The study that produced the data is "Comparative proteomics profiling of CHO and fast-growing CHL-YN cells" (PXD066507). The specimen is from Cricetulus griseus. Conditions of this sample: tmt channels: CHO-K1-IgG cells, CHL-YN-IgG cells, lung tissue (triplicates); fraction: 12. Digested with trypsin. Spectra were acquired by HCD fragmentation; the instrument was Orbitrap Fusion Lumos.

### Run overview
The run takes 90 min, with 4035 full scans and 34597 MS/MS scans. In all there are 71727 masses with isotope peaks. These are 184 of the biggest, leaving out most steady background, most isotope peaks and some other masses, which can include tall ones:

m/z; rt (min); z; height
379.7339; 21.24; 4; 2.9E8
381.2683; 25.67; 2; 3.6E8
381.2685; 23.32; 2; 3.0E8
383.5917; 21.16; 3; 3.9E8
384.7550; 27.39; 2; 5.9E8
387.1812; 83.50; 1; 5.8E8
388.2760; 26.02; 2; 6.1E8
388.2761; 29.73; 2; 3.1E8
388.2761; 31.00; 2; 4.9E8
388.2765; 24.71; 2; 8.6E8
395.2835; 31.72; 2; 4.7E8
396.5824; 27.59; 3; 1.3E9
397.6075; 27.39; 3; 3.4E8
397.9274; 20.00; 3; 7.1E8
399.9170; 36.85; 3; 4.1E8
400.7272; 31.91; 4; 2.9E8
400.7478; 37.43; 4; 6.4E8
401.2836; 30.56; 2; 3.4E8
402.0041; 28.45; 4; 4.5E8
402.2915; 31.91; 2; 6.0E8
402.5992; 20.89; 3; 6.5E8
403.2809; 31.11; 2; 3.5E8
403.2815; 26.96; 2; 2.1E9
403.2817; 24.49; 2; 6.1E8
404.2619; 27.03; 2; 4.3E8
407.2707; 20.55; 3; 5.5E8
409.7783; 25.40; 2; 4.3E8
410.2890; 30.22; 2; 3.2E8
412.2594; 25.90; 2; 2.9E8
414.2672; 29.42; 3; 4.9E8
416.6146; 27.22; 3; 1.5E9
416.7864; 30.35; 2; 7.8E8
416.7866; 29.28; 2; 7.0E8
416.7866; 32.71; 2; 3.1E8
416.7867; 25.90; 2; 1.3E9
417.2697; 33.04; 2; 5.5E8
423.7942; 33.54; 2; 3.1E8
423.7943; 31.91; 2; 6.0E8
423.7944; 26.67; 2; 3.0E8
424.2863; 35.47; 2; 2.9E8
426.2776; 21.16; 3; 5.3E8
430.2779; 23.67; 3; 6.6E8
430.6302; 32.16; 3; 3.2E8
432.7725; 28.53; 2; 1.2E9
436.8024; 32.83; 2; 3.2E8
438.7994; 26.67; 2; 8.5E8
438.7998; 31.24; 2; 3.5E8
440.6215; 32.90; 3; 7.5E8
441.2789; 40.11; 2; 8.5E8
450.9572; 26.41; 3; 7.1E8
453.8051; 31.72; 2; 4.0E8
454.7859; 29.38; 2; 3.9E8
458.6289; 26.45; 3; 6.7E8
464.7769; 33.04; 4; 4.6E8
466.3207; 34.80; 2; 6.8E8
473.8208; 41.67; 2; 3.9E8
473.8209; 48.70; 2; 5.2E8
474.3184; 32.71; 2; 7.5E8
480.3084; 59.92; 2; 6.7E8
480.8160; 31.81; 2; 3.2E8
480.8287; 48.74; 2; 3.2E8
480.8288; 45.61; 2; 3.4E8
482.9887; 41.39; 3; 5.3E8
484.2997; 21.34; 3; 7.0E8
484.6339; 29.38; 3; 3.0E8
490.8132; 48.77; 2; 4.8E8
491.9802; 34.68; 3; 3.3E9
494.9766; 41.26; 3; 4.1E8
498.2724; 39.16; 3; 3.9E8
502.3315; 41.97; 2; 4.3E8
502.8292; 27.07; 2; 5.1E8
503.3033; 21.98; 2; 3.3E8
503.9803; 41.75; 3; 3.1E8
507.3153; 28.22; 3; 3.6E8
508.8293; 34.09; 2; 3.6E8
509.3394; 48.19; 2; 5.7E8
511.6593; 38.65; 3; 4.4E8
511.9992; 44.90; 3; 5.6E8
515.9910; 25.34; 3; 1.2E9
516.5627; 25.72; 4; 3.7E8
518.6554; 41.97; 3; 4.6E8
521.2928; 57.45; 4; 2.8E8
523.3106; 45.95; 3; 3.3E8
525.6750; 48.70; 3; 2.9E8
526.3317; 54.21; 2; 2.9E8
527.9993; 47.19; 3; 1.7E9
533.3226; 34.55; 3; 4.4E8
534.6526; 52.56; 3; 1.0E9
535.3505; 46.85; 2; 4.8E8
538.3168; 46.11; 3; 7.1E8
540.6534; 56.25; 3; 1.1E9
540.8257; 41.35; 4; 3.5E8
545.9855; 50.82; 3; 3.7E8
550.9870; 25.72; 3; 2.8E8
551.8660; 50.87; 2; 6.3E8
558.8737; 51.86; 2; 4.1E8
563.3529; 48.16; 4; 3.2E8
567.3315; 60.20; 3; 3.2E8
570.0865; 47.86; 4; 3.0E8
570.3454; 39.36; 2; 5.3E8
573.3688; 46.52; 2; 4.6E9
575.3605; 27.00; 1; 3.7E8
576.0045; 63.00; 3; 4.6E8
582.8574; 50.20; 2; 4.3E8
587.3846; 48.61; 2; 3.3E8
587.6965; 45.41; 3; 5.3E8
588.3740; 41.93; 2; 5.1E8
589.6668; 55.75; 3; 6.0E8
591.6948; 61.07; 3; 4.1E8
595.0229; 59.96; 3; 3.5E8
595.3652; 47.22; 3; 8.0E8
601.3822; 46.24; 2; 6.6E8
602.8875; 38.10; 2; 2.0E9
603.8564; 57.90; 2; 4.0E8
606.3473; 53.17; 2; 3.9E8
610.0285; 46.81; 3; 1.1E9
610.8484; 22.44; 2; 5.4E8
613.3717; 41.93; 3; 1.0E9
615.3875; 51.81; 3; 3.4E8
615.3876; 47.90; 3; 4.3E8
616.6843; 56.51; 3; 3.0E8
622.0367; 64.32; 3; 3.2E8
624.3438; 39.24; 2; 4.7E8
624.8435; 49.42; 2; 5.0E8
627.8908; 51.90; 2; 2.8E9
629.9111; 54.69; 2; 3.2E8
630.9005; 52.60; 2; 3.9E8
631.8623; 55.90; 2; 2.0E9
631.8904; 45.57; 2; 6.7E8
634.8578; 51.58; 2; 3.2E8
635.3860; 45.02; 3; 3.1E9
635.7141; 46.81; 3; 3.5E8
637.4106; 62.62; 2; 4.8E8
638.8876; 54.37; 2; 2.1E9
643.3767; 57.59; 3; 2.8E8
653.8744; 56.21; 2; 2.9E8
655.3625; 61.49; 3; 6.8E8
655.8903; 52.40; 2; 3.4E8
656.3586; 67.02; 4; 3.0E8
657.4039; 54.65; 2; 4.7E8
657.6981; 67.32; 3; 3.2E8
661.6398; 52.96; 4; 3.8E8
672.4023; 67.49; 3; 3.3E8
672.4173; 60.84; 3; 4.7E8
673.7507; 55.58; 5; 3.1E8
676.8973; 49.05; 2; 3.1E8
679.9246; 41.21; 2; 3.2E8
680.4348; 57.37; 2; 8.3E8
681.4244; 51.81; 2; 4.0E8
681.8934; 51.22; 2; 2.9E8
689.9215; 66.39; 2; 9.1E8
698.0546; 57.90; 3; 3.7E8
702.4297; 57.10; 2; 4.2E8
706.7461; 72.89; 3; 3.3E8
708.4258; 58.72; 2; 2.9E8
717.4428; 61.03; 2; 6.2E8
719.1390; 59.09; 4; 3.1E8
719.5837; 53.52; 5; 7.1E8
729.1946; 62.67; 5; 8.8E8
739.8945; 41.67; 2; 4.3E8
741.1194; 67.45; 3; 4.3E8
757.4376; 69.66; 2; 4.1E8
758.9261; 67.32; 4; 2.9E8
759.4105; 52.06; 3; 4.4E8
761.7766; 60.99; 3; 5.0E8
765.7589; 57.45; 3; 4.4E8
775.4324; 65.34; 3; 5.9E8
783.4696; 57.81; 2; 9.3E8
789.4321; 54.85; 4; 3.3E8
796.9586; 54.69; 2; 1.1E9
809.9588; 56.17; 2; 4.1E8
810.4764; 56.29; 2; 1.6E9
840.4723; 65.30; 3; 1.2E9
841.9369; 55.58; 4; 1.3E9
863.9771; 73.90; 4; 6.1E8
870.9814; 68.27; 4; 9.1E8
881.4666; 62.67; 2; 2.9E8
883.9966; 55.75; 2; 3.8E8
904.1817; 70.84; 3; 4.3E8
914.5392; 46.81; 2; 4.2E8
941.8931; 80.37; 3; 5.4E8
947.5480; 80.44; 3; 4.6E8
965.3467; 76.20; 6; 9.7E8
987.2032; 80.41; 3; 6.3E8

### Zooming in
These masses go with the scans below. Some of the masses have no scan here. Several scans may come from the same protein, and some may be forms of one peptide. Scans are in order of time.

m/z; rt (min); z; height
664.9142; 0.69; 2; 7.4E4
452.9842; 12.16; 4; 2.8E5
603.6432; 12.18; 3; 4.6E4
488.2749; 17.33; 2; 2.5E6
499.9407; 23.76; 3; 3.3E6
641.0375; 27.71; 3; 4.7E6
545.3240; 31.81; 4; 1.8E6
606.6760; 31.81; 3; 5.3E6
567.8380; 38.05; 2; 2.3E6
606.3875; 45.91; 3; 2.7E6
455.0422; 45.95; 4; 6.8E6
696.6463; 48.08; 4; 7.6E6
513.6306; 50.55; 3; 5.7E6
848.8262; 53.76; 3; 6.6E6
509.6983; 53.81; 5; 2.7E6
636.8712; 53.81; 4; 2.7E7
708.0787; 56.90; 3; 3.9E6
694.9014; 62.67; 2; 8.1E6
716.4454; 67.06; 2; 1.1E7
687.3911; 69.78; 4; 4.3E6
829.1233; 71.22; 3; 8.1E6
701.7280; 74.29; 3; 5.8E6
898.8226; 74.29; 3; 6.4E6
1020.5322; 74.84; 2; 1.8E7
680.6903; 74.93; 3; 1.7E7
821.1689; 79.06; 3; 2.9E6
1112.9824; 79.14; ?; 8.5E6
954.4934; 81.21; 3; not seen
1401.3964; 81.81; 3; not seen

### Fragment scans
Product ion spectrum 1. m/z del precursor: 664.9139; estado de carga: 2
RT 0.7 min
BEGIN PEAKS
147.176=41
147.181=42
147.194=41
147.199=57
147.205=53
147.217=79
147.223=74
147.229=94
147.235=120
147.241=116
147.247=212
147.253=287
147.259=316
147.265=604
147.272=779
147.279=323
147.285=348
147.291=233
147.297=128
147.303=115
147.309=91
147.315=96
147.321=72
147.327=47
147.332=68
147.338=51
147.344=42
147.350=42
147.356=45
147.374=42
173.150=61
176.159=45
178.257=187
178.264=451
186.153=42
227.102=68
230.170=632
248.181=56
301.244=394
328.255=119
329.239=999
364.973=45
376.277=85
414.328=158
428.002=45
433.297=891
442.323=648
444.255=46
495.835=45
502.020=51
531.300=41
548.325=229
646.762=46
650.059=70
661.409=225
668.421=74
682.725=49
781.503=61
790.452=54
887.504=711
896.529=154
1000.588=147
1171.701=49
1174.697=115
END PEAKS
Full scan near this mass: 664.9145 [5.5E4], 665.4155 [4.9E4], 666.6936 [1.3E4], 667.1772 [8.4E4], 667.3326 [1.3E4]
Interpretation: not identified

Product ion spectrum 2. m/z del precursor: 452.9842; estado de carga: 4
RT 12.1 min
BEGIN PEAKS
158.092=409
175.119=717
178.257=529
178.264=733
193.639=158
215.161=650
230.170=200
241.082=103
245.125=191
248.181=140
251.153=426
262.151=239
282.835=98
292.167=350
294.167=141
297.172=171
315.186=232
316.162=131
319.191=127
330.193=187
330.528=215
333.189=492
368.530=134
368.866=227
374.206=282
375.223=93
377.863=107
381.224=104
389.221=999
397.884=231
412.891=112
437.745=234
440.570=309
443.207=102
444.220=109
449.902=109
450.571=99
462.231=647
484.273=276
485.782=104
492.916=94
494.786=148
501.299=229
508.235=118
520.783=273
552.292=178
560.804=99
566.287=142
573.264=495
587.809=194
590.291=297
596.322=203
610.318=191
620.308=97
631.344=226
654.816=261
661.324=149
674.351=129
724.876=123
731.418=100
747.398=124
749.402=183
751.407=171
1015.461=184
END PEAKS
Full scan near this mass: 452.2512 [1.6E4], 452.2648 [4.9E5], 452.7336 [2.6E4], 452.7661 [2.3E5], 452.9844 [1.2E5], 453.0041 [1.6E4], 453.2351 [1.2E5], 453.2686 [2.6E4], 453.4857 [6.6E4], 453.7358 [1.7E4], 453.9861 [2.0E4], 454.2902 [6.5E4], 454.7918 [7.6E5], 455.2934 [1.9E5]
Interpretation: (+229.16)-RDHRPPC(+57.02)AQEASR 99%
Protein: Large ribosomal subunit protein uL15 (H671_7g18222, A0A061I0Q8)
Fragment matches: [(175.119, "y(1)"), (262.151, "y(2)"), (333.189, "y(3)"), (462.231, "y(4)"), (590.291, "y(5)"), (661.324, "y(6)"), (1015.461, "y(9)"), (508.235, "y(9)++"), (654.816, "y(11)++"), (193.639, "b(1)++"), (501.299, "b(2)"), (251.153, "b(2)++"), (494.786, "b(6)++"), (330.193, "b(6)+++"), (610.318, "b(8)++"), (674.351, "b(9)++"), (449.902, "b(9)+++"), (492.916, "b(10)+++"), (158.092, "y(1)-NH3"), (245.125, "y(2)-NH3"), (316.162, "y(3)-NH3"), (444.220, "y(4)-H2O"), (573.264, "y(5)-NH3"), (484.273, "b(2)-NH3"), (389.221, "b(4)-NH3++"), (437.745, "b(5)-NH3++"), (485.782, "b(6)-H2O++"), (566.287, "b(7)-NH3++"), (294.167, "int. HR"), (230.170, "intact tag"), (330.528, "b(6)+++ isotope")]

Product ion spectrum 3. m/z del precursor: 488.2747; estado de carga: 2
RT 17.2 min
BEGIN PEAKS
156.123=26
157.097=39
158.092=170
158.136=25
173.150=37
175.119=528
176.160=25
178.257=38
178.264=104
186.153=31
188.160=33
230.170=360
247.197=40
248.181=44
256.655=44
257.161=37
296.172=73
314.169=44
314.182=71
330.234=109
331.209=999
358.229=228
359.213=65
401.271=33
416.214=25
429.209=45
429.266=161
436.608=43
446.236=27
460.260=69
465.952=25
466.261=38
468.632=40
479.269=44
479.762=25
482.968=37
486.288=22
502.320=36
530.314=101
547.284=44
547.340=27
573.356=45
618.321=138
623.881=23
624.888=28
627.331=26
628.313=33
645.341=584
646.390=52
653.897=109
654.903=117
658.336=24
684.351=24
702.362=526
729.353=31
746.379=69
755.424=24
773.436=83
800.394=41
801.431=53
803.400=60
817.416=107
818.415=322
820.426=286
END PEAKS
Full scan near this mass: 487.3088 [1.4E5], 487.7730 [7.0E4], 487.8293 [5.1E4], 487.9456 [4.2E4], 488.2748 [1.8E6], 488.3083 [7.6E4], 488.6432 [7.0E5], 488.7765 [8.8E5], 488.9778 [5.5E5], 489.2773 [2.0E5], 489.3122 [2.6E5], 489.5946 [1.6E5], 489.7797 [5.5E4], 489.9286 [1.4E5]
Interpretation: (+229.16)-QATDGVR 99%
Protein: Osteoclast-stimulating factor 1 (Ostf1, G3ICW1)
Fragment matches: [(175.119, "y(1)"), (331.209, "y(3)"), (446.236, "y(4)"), (547.284, "y(5)"), (618.321, "y(6)"), (358.229, "b(1)"), (429.266, "b(2)"), (530.314, "b(3)"), (645.341, "b(4)"), (702.362, "b(5)"), (801.431, "b(6)"), (158.092, "y(1)-NH3"), (257.161, "y(2)-NH3"), (314.182, "y(3)-NH3"), (429.209, "y(4)-NH3"), (627.331, "b(4)-H2O"), (628.313, "b(4)-NH3"), (684.351, "b(5)-H2O"), (330.234, "a(1)"), (401.271, "a(2)"), (502.320, "a(3)"), (773.436, "a(6)"), (479.269, "precursor-H2O++"), (479.762, "precursor-NH3++"), (157.097, "int. GV"), (230.170, "intact tag")]

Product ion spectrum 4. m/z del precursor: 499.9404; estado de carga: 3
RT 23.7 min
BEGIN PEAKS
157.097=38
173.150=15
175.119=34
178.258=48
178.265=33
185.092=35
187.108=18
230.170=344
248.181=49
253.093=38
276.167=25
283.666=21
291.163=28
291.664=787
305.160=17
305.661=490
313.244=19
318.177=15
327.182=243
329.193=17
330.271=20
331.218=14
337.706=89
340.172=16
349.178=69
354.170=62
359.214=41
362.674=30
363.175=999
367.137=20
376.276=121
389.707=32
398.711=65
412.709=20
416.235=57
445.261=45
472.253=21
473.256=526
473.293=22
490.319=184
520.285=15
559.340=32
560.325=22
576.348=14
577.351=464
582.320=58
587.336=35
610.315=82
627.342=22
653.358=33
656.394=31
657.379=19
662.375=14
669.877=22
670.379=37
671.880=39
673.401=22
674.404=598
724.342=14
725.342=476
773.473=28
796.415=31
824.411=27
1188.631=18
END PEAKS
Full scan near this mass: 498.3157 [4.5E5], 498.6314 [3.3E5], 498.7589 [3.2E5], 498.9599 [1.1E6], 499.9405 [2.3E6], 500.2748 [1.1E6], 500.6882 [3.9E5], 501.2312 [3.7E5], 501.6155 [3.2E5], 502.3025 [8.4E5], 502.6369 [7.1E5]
Interpretation: (+229.16)-EGGHDVPSNK(+229.16) 99%
Protein: F-box-like/WD repeat-containing protein TBL1X (H671_xg20387, A0A061HY04)
Fragment matches: [(376.276, "y(1)"), (490.319, "y(2)"), (577.351, "y(3)"), (674.404, "y(4)"), (337.706, "y(4)++"), (773.473, "y(5)"), (359.214, "b(1)"), (416.235, "b(2)"), (473.256, "b(3)"), (610.315, "b(4)"), (305.661, "b(4)++"), (725.342, "b(5)"), (363.175, "b(5)++"), (824.411, "b(6)"), (412.709, "b(6)++"), (473.293, "y(2)-NH3"), (559.340, "y(3)-H2O"), (560.325, "y(3)-NH3"), (656.394, "y(4)-H2O"), (657.379, "y(4)-NH3"), (329.193, "y(4)-NH3++"), (354.170, "b(5)-H2O++"), (331.218, "a(1)"), (445.261, "a(3)"), (582.320, "a(4)"), (796.415, "a(6)"), (157.097, "int. PS-CO"), (185.092, "int. PS"), (253.093, "int. HD"), (367.137, "int. GGHD"), (230.170, "intact tag")]

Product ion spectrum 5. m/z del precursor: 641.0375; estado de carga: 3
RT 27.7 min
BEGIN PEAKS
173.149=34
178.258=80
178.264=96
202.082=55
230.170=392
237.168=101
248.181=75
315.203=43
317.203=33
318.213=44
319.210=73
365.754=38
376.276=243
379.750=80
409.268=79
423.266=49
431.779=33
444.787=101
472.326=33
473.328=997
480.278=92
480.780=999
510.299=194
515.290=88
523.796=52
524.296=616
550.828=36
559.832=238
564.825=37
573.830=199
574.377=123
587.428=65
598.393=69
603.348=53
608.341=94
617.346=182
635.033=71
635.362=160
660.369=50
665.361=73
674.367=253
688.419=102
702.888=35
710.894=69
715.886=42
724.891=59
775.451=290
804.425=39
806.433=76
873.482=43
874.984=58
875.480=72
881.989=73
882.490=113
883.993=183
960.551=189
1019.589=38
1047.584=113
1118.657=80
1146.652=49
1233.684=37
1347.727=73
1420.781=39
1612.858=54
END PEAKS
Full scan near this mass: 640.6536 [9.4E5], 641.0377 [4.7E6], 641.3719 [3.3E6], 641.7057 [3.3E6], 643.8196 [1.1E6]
Interpretation: (+229.16)-K(+229.16)GNSDSVSNTPK(+229.16) 99%
Protein: Nuclear valosin-containing protein-like (Nvl, A0A8C2LNT3)
Fragment matches: [(376.276, "y(1)"), (473.328, "y(2)"), (237.168, "y(2)++"), (574.377, "y(3)"), (688.419, "y(4)"), (775.451, "y(5)"), (587.428, "b(1)"), (379.750, "b(3)++"), (423.266, "b(4)++"), (960.551, "b(5)"), (480.780, "b(5)++"), (1047.584, "b(6)"), (524.296, "b(6)++"), (1146.652, "b(7)"), (573.830, "b(7)++"), (1233.684, "b(8)"), (617.346, "b(8)++"), (1347.727, "b(9)"), (674.367, "b(9)++"), (724.891, "b(10)++"), (515.290, "b(6)-H2O++"), (564.825, "b(7)-H2O++"), (608.341, "b(8)-H2O++"), (665.361, "b(9)-H2O++"), (715.886, "b(10)-H2O++"), (1019.589, "a(6)"), (1118.657, "a(7)"), (635.033, "precursor-H2O+++"), (635.362, "precursor-NH3+++"), (202.082, "int. NS"), (230.170, "intact tag")]

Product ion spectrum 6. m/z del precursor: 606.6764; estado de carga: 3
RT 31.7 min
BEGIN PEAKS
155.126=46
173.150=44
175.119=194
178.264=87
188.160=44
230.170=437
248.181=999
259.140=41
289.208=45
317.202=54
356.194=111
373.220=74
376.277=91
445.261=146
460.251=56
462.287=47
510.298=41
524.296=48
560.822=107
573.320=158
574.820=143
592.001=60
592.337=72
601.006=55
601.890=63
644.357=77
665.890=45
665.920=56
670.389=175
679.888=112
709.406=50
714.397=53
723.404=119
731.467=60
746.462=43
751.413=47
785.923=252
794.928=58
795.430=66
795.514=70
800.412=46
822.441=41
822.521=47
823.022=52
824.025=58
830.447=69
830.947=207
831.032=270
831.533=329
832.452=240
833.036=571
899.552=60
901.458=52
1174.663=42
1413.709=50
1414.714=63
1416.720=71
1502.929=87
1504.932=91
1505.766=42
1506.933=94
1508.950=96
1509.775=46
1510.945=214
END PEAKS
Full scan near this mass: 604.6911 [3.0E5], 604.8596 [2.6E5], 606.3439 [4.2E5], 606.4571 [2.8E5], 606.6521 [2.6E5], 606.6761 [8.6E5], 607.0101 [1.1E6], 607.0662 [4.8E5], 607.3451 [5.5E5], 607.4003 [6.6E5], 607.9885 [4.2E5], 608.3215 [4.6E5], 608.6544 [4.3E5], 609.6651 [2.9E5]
Interpretation: (+229.16)-GSASRGSSLDLVRQR 30%
Protein: Uncharacterized protein (A0A8C2QLB0), if the peptide is right
Fragment matches: [(175.119, "y(1)"), (899.552, "y(7)"), (445.261, "b(3)"), (832.452, "b(7)"), (460.251, "b(8)++"), (822.441, "b(14)++"), (714.397, "y(13)-NH3++"), (670.389, "b(5)-H2O"), (901.458, "b(8)-H2O"), (601.006, "precursor-NH3+++"), (230.170, "intact tag")]

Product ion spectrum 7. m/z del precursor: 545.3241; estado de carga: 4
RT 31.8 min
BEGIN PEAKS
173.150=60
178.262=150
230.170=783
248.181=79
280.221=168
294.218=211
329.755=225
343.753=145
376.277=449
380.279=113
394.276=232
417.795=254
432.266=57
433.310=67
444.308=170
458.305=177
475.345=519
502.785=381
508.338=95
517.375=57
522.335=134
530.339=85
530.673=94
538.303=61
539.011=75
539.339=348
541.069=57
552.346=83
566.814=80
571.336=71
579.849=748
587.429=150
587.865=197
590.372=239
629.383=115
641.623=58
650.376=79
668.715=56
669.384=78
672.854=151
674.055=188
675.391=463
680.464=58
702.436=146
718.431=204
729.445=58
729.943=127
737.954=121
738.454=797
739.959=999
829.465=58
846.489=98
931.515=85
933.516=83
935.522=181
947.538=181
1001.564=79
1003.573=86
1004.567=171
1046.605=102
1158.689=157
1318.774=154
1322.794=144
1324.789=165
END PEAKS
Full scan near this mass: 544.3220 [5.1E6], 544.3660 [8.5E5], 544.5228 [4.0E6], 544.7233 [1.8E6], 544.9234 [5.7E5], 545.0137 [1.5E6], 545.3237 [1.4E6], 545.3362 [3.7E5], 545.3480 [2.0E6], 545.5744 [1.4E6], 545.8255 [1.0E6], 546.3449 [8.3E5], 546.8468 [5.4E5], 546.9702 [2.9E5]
Interpretation: (+229.16)-K(+229.16)MGNDAGPDTK(+229.16)K(+229.16) 99%
Protein: ATP-dependent RNA helicase (Ddx18, A0A9J7JSD0)
Fragment matches: [(376.277, "y(1)"), (417.795, "y(3)++"), (552.346, "y(6)++"), (587.865, "y(7)++"), (587.429, "b(1)"), (294.218, "b(1)++"), (1004.567, "b(5)"), (502.785, "b(5)++"), (538.303, "b(6)++"), (566.814, "b(7)++"), (672.854, "b(9)++"), (541.069, "precursor-NH3++++"), (230.170, "intact tag")]
Apparently also in the isolation window: (+229.16)-K(+229.16)VTQQDVK(+229.16)/3 at m/z 545.01, with y(2) 475.345, y(3) 590.372, y(4) 718.431, y(5) 846.489, y(6) 947.538, y(7) 1046.605, b(6) 1158.689

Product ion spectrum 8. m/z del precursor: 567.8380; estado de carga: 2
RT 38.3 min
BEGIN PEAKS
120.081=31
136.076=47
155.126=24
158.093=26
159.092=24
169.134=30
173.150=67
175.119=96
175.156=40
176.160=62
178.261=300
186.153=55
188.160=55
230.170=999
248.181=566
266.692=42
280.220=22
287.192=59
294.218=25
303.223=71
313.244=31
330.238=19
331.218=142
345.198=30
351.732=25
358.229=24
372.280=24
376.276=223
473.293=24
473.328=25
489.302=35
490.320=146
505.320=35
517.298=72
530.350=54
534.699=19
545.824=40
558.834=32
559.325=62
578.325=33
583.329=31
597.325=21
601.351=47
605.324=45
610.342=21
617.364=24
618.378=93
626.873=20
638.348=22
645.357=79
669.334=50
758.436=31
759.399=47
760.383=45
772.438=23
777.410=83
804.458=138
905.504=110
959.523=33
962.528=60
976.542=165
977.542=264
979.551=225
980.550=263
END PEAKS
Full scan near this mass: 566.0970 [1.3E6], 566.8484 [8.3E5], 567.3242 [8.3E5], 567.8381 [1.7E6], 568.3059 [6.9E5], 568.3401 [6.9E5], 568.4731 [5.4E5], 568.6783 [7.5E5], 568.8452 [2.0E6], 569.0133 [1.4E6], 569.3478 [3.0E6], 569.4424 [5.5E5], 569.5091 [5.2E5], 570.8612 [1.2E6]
Interpretation: no confident match

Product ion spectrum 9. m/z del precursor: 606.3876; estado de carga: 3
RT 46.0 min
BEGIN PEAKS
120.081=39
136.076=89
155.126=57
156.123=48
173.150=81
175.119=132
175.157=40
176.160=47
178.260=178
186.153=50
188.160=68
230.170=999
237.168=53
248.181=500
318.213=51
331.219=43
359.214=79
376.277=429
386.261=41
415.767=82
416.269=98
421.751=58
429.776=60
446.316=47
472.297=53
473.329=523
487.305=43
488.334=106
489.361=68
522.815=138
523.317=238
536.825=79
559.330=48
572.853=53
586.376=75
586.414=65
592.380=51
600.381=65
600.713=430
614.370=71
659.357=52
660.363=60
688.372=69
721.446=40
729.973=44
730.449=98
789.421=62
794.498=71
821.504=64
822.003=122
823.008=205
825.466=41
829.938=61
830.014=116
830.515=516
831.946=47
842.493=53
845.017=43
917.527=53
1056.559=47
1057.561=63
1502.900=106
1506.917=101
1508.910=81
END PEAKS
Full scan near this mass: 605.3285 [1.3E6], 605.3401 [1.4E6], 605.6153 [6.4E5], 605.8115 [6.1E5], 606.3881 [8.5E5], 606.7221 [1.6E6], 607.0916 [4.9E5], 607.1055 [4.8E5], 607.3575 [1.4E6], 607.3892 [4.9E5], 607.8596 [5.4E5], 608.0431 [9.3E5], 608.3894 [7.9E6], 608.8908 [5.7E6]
Interpretation: (+229.16)-EIVRDIK(+229.16)EK(+229.16) 95%
Protein: Actin, cytoplasmic 1 (ACTB, P48975)
Fragment matches: [(376.277, "y(1)"), (488.334, "y(4)++"), (416.269, "y(6)+++"), (729.973, "y(8)++"), (359.214, "b(1)"), (472.297, "b(2)"), (842.493, "b(5)"), (421.751, "b(5)++"), (721.446, "b(8)++"), (487.305, "y(2)-H2O"), (825.466, "b(5)-NH3"), (331.219, "a(1)"), (600.381, "precursor-H2O+++"), (600.713, "precursor-NH3+++"), (230.170, "intact tag")]

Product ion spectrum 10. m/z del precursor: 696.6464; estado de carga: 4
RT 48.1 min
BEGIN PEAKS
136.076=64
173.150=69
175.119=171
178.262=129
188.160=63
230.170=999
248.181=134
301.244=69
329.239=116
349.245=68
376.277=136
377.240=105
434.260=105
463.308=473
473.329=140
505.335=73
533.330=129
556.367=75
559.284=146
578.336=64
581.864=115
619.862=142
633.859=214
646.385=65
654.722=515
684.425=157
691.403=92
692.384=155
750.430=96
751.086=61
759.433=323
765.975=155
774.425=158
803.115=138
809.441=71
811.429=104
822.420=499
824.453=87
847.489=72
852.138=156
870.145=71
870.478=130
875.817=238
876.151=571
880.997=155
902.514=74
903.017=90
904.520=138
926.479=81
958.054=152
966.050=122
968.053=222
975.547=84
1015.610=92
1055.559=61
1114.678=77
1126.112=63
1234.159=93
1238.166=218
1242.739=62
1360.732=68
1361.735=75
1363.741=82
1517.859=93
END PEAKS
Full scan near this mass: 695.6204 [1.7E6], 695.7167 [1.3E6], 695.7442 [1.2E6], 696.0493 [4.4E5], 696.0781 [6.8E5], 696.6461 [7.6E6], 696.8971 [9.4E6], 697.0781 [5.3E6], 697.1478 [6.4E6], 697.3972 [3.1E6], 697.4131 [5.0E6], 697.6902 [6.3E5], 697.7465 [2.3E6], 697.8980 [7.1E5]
Interpretation: (+229.16)-FGVSSDSK(+229.16)PEEIK(+229.16)NDSK(+229.16) 99%
Protein: Nuclear pore complex protein Nup153 (Nup153, A0A8C2MQX2)
Fragment matches: [(376.277, "y(1)"), (463.308, "y(2)"), (578.336, "y(3)"), (692.384, "y(4)"), (581.864, "y(6)++"), (646.385, "y(7)++"), (1517.859, "y(9)"), (759.433, "y(9)++"), (654.722, "y(11)+++"), (751.086, "y(14)+++"), (803.115, "y(16)+++"), (377.240, "b(1)"), (434.260, "b(2)"), (533.330, "b(3)"), (822.420, "b(6)"), (633.859, "b(8)++"), (811.429, "b(11)++"), (774.425, "b(15)+++"), (750.430, "y(9)-H2O++"), (349.245, "a(1)"), (505.335, "a(3)"), (230.170, "intact tag")]
Apparently also in the isolation window: (+229.16)-VINQYQVVK(+229.16)PTADR/3 at m/z 697.08, with y(1) 175.119, b(3) 556.367, y(5) 559.284, b(4) 684.425, b(5) 847.489, b(6) 975.547, y(7) 1015.610, y(8) 1114.678, y(9) 1242.739

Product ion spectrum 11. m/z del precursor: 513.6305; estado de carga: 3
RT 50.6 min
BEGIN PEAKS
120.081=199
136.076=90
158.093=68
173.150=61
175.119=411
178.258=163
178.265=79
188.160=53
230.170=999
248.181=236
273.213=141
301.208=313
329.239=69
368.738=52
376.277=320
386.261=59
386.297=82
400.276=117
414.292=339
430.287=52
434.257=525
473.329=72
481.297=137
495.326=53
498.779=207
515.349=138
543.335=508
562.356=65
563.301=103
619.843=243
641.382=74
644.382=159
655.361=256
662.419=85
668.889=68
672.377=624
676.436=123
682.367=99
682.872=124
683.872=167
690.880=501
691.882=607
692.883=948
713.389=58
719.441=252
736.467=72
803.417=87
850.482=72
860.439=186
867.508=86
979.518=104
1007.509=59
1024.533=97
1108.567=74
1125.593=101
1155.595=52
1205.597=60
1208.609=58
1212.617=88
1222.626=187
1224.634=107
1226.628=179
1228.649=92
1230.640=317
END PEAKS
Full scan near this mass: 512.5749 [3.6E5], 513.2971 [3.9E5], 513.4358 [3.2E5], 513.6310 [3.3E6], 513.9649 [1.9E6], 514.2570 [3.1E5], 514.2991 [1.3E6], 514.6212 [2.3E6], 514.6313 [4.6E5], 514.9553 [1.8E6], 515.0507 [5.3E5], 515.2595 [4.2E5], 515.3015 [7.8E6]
Interpretation: (+229.16)-AIEEMGFK(+229.16)R 99%
Protein: ATP-dependent RNA helicase (Ddx18, A0A9J7JSD0)
Fragment matches: [(175.119, "y(1)"), (736.467, "y(4)"), (368.738, "y(4)++"), (867.508, "y(5)"), (434.257, "y(5)++"), (498.779, "y(6)++"), (1125.593, "y(7)"), (563.301, "y(7)++"), (619.843, "y(8)++"), (301.208, "b(1)"), (414.292, "b(2)"), (543.335, "b(3)"), (672.377, "b(4)"), (803.417, "b(5)"), (860.439, "b(6)"), (1007.509, "b(7)"), (158.093, "y(1)-NH3"), (662.419, "y(3)-NH3"), (719.441, "y(4)-NH3"), (850.482, "y(5)-NH3"), (979.518, "y(6)-NH3"), (1108.567, "y(7)-NH3"), (273.213, "a(1)"), (386.297, "a(2)"), (644.382, "a(4)"), (562.356, "int. GFK(+229.16)"), (120.081, "immonium F"), (230.170, "intact tag")]

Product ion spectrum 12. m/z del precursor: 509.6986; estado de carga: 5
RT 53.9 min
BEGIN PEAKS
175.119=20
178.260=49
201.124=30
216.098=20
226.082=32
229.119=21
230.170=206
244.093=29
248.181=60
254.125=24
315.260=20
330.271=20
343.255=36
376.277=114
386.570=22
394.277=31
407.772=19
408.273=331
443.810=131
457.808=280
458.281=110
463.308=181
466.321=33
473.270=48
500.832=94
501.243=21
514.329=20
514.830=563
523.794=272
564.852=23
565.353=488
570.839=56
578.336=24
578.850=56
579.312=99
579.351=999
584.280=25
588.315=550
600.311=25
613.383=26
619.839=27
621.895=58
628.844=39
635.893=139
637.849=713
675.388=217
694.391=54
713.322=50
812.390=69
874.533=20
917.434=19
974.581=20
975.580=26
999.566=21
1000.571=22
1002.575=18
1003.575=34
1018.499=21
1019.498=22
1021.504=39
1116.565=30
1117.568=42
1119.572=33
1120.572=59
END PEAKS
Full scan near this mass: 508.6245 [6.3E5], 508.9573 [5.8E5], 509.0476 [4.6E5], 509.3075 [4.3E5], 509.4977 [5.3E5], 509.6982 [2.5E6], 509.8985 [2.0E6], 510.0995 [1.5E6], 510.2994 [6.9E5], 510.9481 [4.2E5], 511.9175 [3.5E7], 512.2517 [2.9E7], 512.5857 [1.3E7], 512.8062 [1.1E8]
Interpretation: (+229.16)-IDK(+229.16)VNEIVETNRPDSK(+229.16) 99%
Protein: 26S proteasome non-ATPase regulatory subunit 6 (Psmd6, G3HIS0)
Fragment matches: [(376.277, "y(1)"), (463.308, "y(2)"), (578.336, "y(3)"), (675.388, "y(4)"), (473.270, "y(6)++"), (523.794, "y(7)++"), (588.315, "y(8)++"), (637.849, "y(9)++"), (694.391, "y(10)++"), (343.255, "b(1)"), (458.281, "b(2)"), (408.273, "b(3)++"), (457.808, "b(4)++"), (514.830, "b(5)++"), (579.351, "b(6)++"), (635.893, "b(7)++"), (579.312, "y(8)-H2O++"), (628.844, "y(9)-H2O++"), (570.839, "b(6)-NH3++"), (315.260, "a(1)"), (201.124, "int. VE-CO"), (216.098, "int. TN"), (226.082, "int. NE-H2O"), (229.119, "int. VE"), (244.093, "int. NE"), (501.243, "int. ETNR"), (230.170, "intact tag")]

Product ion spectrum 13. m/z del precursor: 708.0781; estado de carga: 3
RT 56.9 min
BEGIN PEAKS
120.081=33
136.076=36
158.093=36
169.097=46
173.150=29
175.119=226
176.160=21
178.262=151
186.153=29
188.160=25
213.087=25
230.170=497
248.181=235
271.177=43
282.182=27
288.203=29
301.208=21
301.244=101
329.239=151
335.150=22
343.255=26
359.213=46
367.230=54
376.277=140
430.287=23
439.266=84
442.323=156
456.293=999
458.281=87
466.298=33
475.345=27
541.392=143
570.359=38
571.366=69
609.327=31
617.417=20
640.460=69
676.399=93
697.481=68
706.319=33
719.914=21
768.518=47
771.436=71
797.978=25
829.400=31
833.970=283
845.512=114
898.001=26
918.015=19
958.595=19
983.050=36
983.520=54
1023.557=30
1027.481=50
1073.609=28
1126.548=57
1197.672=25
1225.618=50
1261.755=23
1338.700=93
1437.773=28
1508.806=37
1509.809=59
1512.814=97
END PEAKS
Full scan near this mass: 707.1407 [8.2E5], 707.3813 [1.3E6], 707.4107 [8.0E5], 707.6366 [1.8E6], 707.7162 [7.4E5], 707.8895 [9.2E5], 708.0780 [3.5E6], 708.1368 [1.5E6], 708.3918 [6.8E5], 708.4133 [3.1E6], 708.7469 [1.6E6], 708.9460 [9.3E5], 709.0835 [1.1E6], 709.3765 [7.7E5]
Interpretation: (+229.16)-VLVVGATNRPDSLDPALR 99%
Protein: Nuclear valosin-containing protein-like (Nvl, A0A8C2LNT3)
Fragment matches: [(175.119, "y(1)"), (288.203, "y(2)"), (456.293, "y(4)"), (771.436, "y(7)"), (983.520, "y(9)"), (329.239, "b(1)"), (442.323, "b(2)"), (541.392, "b(3)"), (640.460, "b(4)"), (697.481, "b(5)"), (768.518, "b(6)"), (570.359, "b(9)++"), (676.399, "b(11)++"), (719.914, "b(12)++"), (833.970, "b(14)++"), (918.015, "b(16)++"), (158.093, "y(1)-NH3"), (271.177, "y(2)-NH3"), (439.266, "y(4)-NH3"), (301.244, "a(1)"), (169.097, "int. PA"), (213.087, "int. PD"), (282.182, "int. PAL"), (230.170, "intact tag")]

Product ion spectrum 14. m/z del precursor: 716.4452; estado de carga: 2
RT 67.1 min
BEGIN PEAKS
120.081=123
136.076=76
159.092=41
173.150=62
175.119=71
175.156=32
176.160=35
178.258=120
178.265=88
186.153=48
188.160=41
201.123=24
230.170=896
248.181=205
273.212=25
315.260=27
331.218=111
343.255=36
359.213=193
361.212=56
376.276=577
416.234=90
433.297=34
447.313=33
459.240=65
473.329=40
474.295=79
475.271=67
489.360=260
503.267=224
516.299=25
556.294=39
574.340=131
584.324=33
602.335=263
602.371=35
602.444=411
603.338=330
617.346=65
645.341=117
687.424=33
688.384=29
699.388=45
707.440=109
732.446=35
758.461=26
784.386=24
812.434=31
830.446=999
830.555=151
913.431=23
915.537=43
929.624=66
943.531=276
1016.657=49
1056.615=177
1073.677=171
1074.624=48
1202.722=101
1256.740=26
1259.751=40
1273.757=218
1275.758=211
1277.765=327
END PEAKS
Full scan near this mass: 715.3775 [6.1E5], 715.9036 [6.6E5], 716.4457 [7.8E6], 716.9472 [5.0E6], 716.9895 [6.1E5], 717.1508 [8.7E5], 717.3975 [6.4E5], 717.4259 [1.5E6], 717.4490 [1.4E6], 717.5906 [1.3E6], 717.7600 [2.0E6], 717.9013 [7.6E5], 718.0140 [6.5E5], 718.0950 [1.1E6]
Interpretation: (+229.16)-EGSVLDILK(+229.16) 99%
Protein: Nuclear pore complex protein Nup153 (Nup153, A0A8C2MQX2)
Fragment matches: [(376.276, "y(1)"), (489.360, "y(2)"), (602.444, "y(3)"), (830.555, "y(5)"), (929.624, "y(6)"), (1016.657, "y(7)"), (1073.677, "y(8)"), (359.213, "b(1)"), (416.234, "b(2)"), (503.267, "b(3)"), (602.335, "b(4)"), (830.446, "b(6)"), (943.531, "b(7)"), (1056.615, "b(8)"), (584.324, "b(4)-H2O"), (812.434, "b(6)-H2O"), (331.218, "a(1)"), (475.271, "a(3)"), (574.340, "a(4)"), (915.537, "a(7)"), (707.440, "precursor-H2O++"), (230.170, "intact tag")]

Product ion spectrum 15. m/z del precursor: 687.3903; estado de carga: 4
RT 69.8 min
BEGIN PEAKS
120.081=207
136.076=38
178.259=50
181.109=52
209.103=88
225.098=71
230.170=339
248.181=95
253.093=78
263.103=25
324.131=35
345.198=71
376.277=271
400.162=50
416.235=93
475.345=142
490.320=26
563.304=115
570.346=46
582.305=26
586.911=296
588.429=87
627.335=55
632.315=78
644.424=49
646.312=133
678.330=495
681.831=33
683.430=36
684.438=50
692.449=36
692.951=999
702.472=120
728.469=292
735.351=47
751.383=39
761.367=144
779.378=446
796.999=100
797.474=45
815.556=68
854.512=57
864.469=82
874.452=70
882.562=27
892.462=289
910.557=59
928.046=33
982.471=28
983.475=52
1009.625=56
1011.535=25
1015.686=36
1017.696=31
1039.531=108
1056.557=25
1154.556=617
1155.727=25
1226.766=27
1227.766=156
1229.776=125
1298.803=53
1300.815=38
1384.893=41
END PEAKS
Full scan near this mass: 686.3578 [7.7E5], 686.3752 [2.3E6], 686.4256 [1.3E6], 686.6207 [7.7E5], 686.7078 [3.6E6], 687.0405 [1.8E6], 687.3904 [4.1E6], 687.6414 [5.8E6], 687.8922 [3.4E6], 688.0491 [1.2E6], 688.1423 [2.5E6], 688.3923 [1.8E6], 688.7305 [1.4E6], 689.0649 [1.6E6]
Interpretation: (+229.16)-DAFDTLFDHAPDK(+229.16)LNLVK(+229.16) 99%
Protein: Beta-parvin isoform X2 (Parvb, A0A9J7JBU9)
Fragment matches: [(376.277, "y(1)"), (475.345, "y(2)"), (588.429, "y(3)"), (702.472, "y(4)"), (815.556, "y(5)"), (586.911, "y(6)++"), (644.424, "y(7)++"), (1384.893, "y(8)"), (692.951, "y(8)++"), (728.469, "y(9)++"), (796.999, "y(10)++"), (854.512, "y(11)++"), (928.046, "y(12)++"), (345.198, "b(1)"), (416.235, "b(2)"), (563.304, "b(3)"), (678.330, "b(4)"), (779.378, "b(5)"), (892.462, "b(6)"), (1039.531, "b(7)"), (1154.556, "b(8)"), (646.312, "b(9)++"), (681.831, "b(10)++"), (684.438, "y(8)-NH3++"), (761.367, "b(5)-H2O"), (874.452, "b(6)-H2O"), (751.383, "a(5)"), (864.469, "a(6)"), (1011.535, "a(7)"), (181.109, "int. HA-CO"), (209.103, "int. HA"), (225.098, "int. DH-CO"), (253.093, "int. DH"), (263.103, "int. FD"), (324.131, "int. DHA"), (400.162, "int. FDH"), (570.346, "int. PDK(+229.16)"), (683.430, "int. PDK(+229.16)L"), (797.474, "int. PDK(+229.16)LN"), (910.557, "int. PDK(+229.16)LNL"), (120.081, "immonium F"), (230.170, "intact tag")]

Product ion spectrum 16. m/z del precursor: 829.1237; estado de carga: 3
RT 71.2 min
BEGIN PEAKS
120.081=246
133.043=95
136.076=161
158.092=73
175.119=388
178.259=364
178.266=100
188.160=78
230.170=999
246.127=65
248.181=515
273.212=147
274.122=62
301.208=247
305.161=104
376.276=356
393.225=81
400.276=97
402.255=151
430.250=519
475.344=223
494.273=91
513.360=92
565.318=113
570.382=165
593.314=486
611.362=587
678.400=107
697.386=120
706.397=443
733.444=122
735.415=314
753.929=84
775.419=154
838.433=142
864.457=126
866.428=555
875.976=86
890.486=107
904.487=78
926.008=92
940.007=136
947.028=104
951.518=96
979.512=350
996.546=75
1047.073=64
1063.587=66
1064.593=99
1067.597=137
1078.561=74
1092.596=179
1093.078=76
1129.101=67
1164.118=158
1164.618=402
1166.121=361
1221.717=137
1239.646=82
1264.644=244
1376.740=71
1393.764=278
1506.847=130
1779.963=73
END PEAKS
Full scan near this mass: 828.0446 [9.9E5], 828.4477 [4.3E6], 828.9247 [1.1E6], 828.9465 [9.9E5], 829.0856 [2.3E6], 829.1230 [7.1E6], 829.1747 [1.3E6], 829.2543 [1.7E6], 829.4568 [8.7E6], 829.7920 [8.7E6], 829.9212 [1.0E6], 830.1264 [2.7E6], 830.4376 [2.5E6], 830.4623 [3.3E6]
Interpretation: (+229.16)-AEYLC(+57.02)LIGDK(+229.16)EGALTAFR 99%
Protein: 26S proteasome non-ATPase regulatory subunit 6 (Psmd6, G3HIS0)
Fragment matches: [(175.119, "y(1)"), (393.225, "y(3)"), (494.273, "y(4)"), (678.400, "y(6)"), (735.415, "y(7)"), (864.457, "y(8)"), (1221.717, "y(9)"), (611.362, "y(9)++"), (1393.764, "y(11)"), (697.386, "y(11)++"), (1506.847, "y(12)"), (753.929, "y(12)++"), (1779.963, "y(14)"), (890.486, "y(14)++"), (947.028, "y(15)++"), (1093.078, "y(17)++"), (301.208, "b(1)"), (430.250, "b(2)"), (593.314, "b(3)"), (706.397, "b(4)"), (866.428, "b(5)"), (979.512, "b(6)"), (1092.596, "b(7)"), (1264.644, "b(9)"), (875.976, "b(11)++"), (904.487, "b(12)++"), (940.007, "b(13)++"), (996.546, "b(14)++"), (1047.073, "b(15)++"), (158.092, "y(1)-NH3"), (305.161, "y(2)-NH3"), (1376.740, "y(11)-NH3"), (273.212, "a(1)"), (402.255, "a(2)"), (565.318, "a(3)"), (838.433, "a(5)"), (951.518, "a(6)"), (246.127, "int. LC(+57.02)-CO"), (274.122, "int. LC(+57.02)"), (120.081, "immonium F"), (133.043, "immonium C(cam)"), (136.076, "immonium Y"), (230.170, "intact tag")]

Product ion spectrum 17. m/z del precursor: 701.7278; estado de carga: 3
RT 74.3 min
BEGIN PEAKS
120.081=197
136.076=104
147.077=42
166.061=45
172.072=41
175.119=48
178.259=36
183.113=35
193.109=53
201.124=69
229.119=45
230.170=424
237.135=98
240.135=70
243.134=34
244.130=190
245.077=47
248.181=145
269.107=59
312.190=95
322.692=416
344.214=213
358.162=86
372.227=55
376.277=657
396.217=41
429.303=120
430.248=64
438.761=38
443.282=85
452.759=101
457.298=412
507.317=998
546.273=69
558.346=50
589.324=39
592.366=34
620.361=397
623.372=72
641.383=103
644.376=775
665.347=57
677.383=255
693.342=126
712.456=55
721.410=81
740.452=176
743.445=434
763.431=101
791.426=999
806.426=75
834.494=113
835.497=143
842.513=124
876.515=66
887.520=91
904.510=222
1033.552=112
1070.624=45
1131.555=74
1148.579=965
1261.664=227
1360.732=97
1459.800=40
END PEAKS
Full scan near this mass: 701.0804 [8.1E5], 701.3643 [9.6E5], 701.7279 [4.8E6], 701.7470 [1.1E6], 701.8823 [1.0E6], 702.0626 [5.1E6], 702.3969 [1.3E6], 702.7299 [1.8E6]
Interpretation: (+229.16)-NIYGNIEDLVVHMK(+229.16) 99%
Protein: Alkylglycerone-phosphate synthase (Agps, A0A8C2LHC6)
Fragment matches: [(376.277, "y(1)"), (507.317, "y(2)"), (644.376, "y(3)"), (322.692, "y(3)++"), (743.445, "y(4)"), (372.227, "y(4)++"), (842.513, "y(5)"), (1070.624, "y(7)"), (344.214, "b(1)"), (457.298, "b(2)"), (620.361, "b(3)"), (677.383, "b(4)"), (791.426, "b(5)"), (904.510, "b(6)"), (1033.552, "b(7)"), (1148.579, "b(8)"), (1261.664, "b(9)"), (1360.732, "b(10)"), (1459.800, "b(11)"), (1131.555, "b(8)-NH3"), (429.303, "a(2)"), (592.366, "a(3)"), (763.431, "a(5)"), (876.515, "a(6)"), (172.072, "int. GN"), (201.124, "int. DL-CO"), (229.119, "int. DL"), (237.135, "int. VH"), (243.134, "int. IE"), (245.077, "int. ED"), (269.107, "int. HM"), (358.162, "int. IED"), (136.076, "immonium Y"), (230.170, "intact tag")]

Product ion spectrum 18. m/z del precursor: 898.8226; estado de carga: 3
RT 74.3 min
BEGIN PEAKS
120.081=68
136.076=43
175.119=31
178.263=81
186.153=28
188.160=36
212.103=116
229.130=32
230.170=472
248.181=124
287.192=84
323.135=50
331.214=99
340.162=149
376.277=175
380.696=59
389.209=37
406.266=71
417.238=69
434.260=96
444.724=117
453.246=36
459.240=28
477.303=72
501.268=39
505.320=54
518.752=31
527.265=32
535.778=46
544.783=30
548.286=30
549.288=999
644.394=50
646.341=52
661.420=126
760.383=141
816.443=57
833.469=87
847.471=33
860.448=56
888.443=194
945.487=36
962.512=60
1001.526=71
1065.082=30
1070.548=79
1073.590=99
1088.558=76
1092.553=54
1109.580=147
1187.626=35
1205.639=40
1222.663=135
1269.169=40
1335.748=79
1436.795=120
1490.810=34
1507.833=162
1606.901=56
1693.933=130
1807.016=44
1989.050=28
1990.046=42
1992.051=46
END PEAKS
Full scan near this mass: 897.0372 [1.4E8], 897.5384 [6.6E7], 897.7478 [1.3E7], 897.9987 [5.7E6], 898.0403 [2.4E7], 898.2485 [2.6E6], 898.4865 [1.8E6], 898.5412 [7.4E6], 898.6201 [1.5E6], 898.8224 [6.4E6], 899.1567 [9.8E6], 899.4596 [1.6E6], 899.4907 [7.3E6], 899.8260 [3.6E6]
Interpretation: (+229.16)-GFDPNQLSVATLLFEGDREK(+229.16) 99%
Protein: Alkylglycerone-phosphate synthase (Agps, A0A8C2LHC6)
Fragment matches: [(376.277, "y(1)"), (505.320, "y(2)"), (661.420, "y(3)"), (331.214, "y(3)++"), (833.469, "y(5)"), (417.238, "y(5)++"), (962.512, "y(6)"), (1109.580, "y(7)"), (1222.663, "y(8)"), (1335.748, "y(9)"), (1436.795, "y(10)"), (1507.833, "y(11)"), (1606.901, "y(12)"), (1693.933, "y(13)"), (847.471, "y(13)++"), (1807.016, "y(14)"), (1073.590, "y(17)++"), (287.192, "b(1)"), (434.260, "b(2)"), (549.288, "b(3)"), (646.341, "b(4)"), (760.383, "b(5)"), (888.443, "b(6)"), (1001.526, "b(7)"), (1088.558, "b(8)"), (1187.626, "b(9)"), (644.394, "y(3)-NH3"), (816.443, "y(5)-NH3"), (945.487, "y(6)-NH3"), (1092.553, "y(7)-NH3"), (1205.639, "y(8)-NH3"), (1490.810, "y(11)-NH3"), (1065.082, "y(17)-NH3++"), (1070.548, "b(8)-H2O"), (406.266, "a(2)"), (860.448, "a(6)"), (212.103, "int. PN"), (340.162, "int. PNQ"), (453.246, "int. PNQL"), (120.081, "immonium F"), (230.170, "intact tag")]

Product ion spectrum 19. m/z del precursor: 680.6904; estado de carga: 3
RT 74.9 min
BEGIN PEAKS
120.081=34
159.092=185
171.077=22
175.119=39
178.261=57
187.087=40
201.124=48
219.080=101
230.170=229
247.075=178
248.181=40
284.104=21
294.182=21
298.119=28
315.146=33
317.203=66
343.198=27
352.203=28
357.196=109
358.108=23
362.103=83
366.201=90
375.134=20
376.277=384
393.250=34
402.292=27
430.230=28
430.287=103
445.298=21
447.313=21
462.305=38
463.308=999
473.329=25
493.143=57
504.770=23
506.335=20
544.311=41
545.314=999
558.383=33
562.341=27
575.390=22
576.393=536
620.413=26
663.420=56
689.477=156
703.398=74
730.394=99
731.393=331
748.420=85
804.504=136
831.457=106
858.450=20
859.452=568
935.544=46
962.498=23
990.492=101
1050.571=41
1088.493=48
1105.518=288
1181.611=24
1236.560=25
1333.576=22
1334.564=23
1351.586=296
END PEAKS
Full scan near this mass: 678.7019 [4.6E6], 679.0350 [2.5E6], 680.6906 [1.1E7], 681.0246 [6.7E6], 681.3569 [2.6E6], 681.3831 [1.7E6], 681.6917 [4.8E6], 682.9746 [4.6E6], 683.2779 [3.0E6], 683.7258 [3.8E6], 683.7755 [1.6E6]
Interpretation: (+229.16)-SLDWQMDMDLLSK(+229.16) 99%
Protein: 26S proteasome non-ATPase regulatory subunit 6 (Psmd6, G3HIS0)
Fragment matches: [(376.277, "y(1)"), (463.308, "y(2)"), (576.393, "y(3)"), (689.477, "y(4)"), (804.504, "y(5)"), (935.544, "y(6)"), (1050.571, "y(7)"), (1181.611, "y(8)"), (317.203, "b(1)"), (430.287, "b(2)"), (545.314, "b(3)"), (731.393, "b(4)"), (859.452, "b(5)"), (990.492, "b(6)"), (1105.518, "b(7)"), (1236.560, "b(8)"), (1351.586, "b(9)"), (445.298, "y(2)-H2O"), (558.383, "y(3)-H2O"), (1088.493, "b(7)-NH3"), (1333.576, "b(9)-H2O"), (1334.564, "b(9)-NH3"), (402.292, "a(2)"), (703.398, "a(4)"), (831.457, "a(5)"), (962.498, "a(6)"), (201.124, "int. LS"), (219.080, "int. MD-CO"), (247.075, "int. MD"), (315.146, "int. WQ"), (362.103, "int. DMD"), (375.134, "int. QMD"), (493.143, "int. MDMD"), (159.092, "immonium W"), (230.170, "intact tag")]

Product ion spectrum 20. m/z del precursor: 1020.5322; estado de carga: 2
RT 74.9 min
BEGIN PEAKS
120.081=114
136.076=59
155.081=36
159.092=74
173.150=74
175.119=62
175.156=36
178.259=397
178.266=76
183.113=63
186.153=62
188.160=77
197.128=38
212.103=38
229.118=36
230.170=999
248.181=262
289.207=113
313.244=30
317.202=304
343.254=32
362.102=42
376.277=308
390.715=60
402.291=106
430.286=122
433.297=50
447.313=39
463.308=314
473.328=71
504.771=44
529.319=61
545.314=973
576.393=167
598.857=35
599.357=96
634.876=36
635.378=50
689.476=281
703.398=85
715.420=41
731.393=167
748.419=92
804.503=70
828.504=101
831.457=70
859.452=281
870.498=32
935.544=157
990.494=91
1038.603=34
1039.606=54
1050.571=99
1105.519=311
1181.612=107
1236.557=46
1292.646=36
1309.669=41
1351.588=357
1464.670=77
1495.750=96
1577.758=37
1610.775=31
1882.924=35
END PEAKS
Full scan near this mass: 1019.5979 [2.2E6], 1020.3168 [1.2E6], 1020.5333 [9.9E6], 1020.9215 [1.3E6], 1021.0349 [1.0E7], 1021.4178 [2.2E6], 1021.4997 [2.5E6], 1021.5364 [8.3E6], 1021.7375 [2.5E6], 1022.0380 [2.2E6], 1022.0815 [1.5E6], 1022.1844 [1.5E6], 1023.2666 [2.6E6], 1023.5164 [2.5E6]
Same neutral mass as scan 19, at another charge and at about the same time. The peaks in common include that scan's y(1), y(2), y(3), y(4), y(5), y(6), y(7) and y(8).
Interpretation: (+229.16)-SLDWQMDMDLLSK(+229.16) 99%
Protein: 26S proteasome non-ATPase regulatory subunit 6 (Psmd6, G3HIS0)
Fragment matches: [(376.277, "y(1)"), (463.308, "y(2)"), (576.393, "y(3)"), (689.476, "y(4)"), (804.503, "y(5)"), (935.544, "y(6)"), (1050.571, "y(7)"), (1181.612, "y(8)"), (1309.669, "y(9)"), (1495.750, "y(10)"), (1610.775, "y(11)"), (317.202, "b(1)"), (430.286, "b(2)"), (545.314, "b(3)"), (731.393, "b(4)"), (859.452, "b(5)"), (990.494, "b(6)"), (1105.519, "b(7)"), (1236.557, "b(8)"), (1351.588, "b(9)"), (1464.670, "b(10)"), (1577.758, "b(11)"), (1292.646, "y(9)-NH3"), (289.207, "a(1)"), (402.291, "a(2)"), (703.398, "a(4)"), (831.457, "a(5)"), (229.118, "int. LD"), (362.102, "int. DMD"), (159.092, "immonium W"), (230.170, "intact tag")]

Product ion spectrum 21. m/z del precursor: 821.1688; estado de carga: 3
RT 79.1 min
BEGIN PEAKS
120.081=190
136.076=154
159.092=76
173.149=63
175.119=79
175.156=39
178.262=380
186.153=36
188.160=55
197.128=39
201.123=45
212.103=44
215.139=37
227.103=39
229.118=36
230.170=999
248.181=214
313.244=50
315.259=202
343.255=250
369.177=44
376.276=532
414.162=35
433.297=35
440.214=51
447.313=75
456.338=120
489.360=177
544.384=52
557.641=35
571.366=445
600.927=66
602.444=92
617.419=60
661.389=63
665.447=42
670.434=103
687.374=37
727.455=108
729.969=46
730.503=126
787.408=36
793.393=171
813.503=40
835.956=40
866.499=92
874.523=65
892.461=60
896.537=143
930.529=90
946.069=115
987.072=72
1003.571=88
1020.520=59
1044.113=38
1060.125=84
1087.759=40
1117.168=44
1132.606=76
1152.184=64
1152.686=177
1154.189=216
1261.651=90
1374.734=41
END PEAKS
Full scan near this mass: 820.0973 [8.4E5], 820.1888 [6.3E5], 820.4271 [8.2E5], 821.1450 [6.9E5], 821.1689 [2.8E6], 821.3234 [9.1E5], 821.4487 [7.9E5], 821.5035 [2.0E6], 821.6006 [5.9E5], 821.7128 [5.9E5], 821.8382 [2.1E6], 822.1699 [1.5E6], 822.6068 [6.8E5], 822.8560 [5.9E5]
Interpretation: (+229.16)-ILDVGFEEELK(+229.16)QIIK(+229.16) 99%
Protein: ATP-dependent RNA helicase (Ddx18, A0A9J7JSD0)
Fragment matches: [(376.276, "y(1)"), (489.360, "y(2)"), (602.444, "y(3)"), (730.503, "y(4)"), (1087.759, "y(5)"), (544.384, "y(5)++"), (600.927, "y(6)++"), (665.447, "y(7)++"), (729.969, "y(8)++"), (896.537, "y(11)++"), (946.069, "y(12)++"), (1060.125, "y(14)++"), (343.255, "b(1)"), (456.338, "b(2)"), (571.366, "b(3)"), (670.434, "b(4)"), (727.455, "b(5)"), (874.523, "b(6)"), (1003.571, "b(7)"), (1132.606, "b(8)"), (1261.651, "b(9)"), (1374.734, "b(10)"), (866.499, "b(11)++"), (930.529, "b(12)++"), (987.072, "b(13)++"), (315.259, "a(1)"), (201.123, "int. LD-CO"), (229.118, "int. LD"), (120.081, "immonium F"), (230.170, "intact tag")]

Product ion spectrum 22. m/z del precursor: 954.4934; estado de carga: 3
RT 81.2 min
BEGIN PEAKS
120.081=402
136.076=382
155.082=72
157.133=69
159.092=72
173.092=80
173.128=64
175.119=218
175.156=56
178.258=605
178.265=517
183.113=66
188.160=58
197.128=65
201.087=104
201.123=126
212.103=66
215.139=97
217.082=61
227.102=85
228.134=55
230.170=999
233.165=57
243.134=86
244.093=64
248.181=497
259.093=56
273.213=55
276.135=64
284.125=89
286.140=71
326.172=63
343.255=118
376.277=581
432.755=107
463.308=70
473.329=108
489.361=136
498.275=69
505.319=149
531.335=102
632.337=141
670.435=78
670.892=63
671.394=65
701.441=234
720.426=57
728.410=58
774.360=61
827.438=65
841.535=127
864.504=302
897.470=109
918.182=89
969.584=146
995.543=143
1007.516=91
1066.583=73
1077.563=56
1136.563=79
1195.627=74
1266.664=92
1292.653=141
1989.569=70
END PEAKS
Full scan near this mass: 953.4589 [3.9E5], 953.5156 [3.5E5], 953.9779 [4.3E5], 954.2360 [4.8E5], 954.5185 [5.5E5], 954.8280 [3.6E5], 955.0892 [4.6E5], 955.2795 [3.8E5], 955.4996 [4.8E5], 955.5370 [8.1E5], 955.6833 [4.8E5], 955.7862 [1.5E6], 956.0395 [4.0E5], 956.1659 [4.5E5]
Interpretation: (+229.16)-SLTLGYMAEAFGVGVEFIDQELSR 99%
Protein: 26S proteasome non-ATPase regulatory subunit 6 (Psmd6, G3HIS0)
Fragment matches: [(175.119, "y(1)"), (632.337, "y(5)"), (1007.516, "y(8)"), (1136.563, "y(9)"), (1292.653, "y(11)"), (531.335, "b(3)"), (701.441, "b(5)"), (864.504, "b(6)"), (995.543, "b(7)"), (1066.583, "b(8)"), (1195.627, "b(9)"), (1266.664, "b(10)"), (276.135, "int. AFG"), (286.140, "int. GVE"), (120.081, "immonium F"), (136.076, "immonium Y"), (230.170, "intact tag")]

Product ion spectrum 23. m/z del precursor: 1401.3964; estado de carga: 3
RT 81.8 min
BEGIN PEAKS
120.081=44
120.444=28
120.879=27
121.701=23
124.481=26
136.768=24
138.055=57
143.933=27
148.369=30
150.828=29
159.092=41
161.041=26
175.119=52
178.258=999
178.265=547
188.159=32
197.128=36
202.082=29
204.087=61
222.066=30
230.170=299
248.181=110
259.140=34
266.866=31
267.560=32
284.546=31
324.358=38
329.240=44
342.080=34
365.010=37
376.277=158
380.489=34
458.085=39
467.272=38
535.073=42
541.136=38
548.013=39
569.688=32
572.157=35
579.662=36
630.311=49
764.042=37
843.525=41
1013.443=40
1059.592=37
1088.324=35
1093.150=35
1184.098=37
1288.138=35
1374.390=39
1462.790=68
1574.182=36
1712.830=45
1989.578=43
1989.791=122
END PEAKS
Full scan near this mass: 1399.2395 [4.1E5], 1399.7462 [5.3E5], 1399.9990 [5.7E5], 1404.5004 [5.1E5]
Interpretation: no confident match

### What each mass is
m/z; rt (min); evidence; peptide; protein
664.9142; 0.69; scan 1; no label; -
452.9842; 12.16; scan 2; (+229.16)-RDHRPPC(+57.02)AQEASR; Large ribosomal subunit protein uL15 (A0A061I0Q8)
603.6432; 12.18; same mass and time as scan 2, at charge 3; (+229.16)-RDHRPPC(+57.02)AQEASR; Large ribosomal subunit protein uL15 (A0A061I0Q8)
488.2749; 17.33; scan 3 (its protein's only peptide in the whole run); (+229.16)-QATDGVR; Ostf1 (rests on one peptide)
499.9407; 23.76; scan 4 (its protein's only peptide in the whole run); (+229.16)-EGGHDVPSNK(+229.16); F-box-like/WD repeat-containing protein TBL1X (A0A061HY04) (rests on one peptide)
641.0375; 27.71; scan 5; (+229.16)-K(+229.16)GNSDSVSNTPK(+229.16); Nvl
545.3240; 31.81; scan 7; (+229.16)-K(+229.16)MGNDAGPDTK(+229.16)K(+229.16); Ddx18
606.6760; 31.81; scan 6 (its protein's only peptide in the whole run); (+229.16)-GSASRGSSLDLVRQR (only a guess); Uncharacterized protein (A0A8C2QLB0), if the peptide is right (rests on one peptide)
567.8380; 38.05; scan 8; no label; -
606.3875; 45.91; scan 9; (+229.16)-EIVRDIK(+229.16)EK(+229.16); ACTB
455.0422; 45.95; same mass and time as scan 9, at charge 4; (+229.16)-EIVRDIK(+229.16)EK(+229.16); ACTB
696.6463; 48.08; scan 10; (+229.16)-FGVSSDSK(+229.16)PEEIK(+229.16)NDSK(+229.16); Nup153
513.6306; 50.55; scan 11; (+229.16)-AIEEMGFK(+229.16)R; Ddx18
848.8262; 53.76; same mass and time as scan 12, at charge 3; (+229.16)-IDK(+229.16)VNEIVETNRPDSK(+229.16); Psmd6
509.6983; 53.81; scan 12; (+229.16)-IDK(+229.16)VNEIVETNRPDSK(+229.16); Psmd6
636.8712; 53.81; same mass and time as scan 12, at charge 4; (+229.16)-IDK(+229.16)VNEIVETNRPDSK(+229.16); Psmd6
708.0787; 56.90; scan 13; (+229.16)-VLVVGATNRPDSLDPALR; Nvl
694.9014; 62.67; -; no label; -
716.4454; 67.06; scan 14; (+229.16)-EGSVLDILK(+229.16); Nup153
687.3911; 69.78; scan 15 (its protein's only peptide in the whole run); (+229.16)-DAFDTLFDHAPDK(+229.16)LNLVK(+229.16); Parvb (rests on one peptide)
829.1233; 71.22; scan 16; (+229.16)-AEYLC(+57.02)LIGDK(+229.16)EGALTAFR; Psmd6
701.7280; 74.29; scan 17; (+229.16)-NIYGNIEDLVVHMK(+229.16); Agps
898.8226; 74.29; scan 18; (+229.16)-GFDPNQLSVATLLFEGDREK(+229.16); Agps
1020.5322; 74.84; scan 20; (+229.16)-SLDWQMDMDLLSK(+229.16); Psmd6
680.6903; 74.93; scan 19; (+229.16)-SLDWQMDMDLLSK(+229.16); Psmd6
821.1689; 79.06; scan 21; (+229.16)-ILDVGFEEELK(+229.16)QIIK(+229.16); Ddx18
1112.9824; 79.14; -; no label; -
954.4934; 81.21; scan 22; (+229.16)-SLTLGYMAEAFGVGVEFIDQELSR; Psmd6
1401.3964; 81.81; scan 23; no label; -

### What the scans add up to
- Scans 5 and 13: 2 peptides of Nuclear valosin-containing protein-like (Nvl, A0A8C2LNT3). These scans cover residues 128-139 and 403-420 of its 854 residues.
- Scans 7, 11 and 21: 3 peptides of ATP-dependent RNA helicase (Ddx18, A0A9J7JSD0). These scans cover residues 114-125, 180-188 and 325-339 of its 657 residues.
- Scans 10 and 14: 2 peptides of Nuclear pore complex protein Nup153 (Nup153, A0A8C2MQX2). These scans cover residues 601-609 and 951-967 of its 1466 residues.
- Scans 12, 16, 19, 20 and 22: 4 peptides of 26S proteasome non-ATPase regulatory subunit 6 (Psmd6, G3HIS0). These scans cover residues 60-72, 108-125, 313-336 and 347-362 of its 389 residues.
- Scans 17 and 18: 2 peptides of Alkylglycerone-phosphate synthase (Agps, A0A8C2LHC6). These scans cover residues 336-349 and 469-488 of its 670 residues.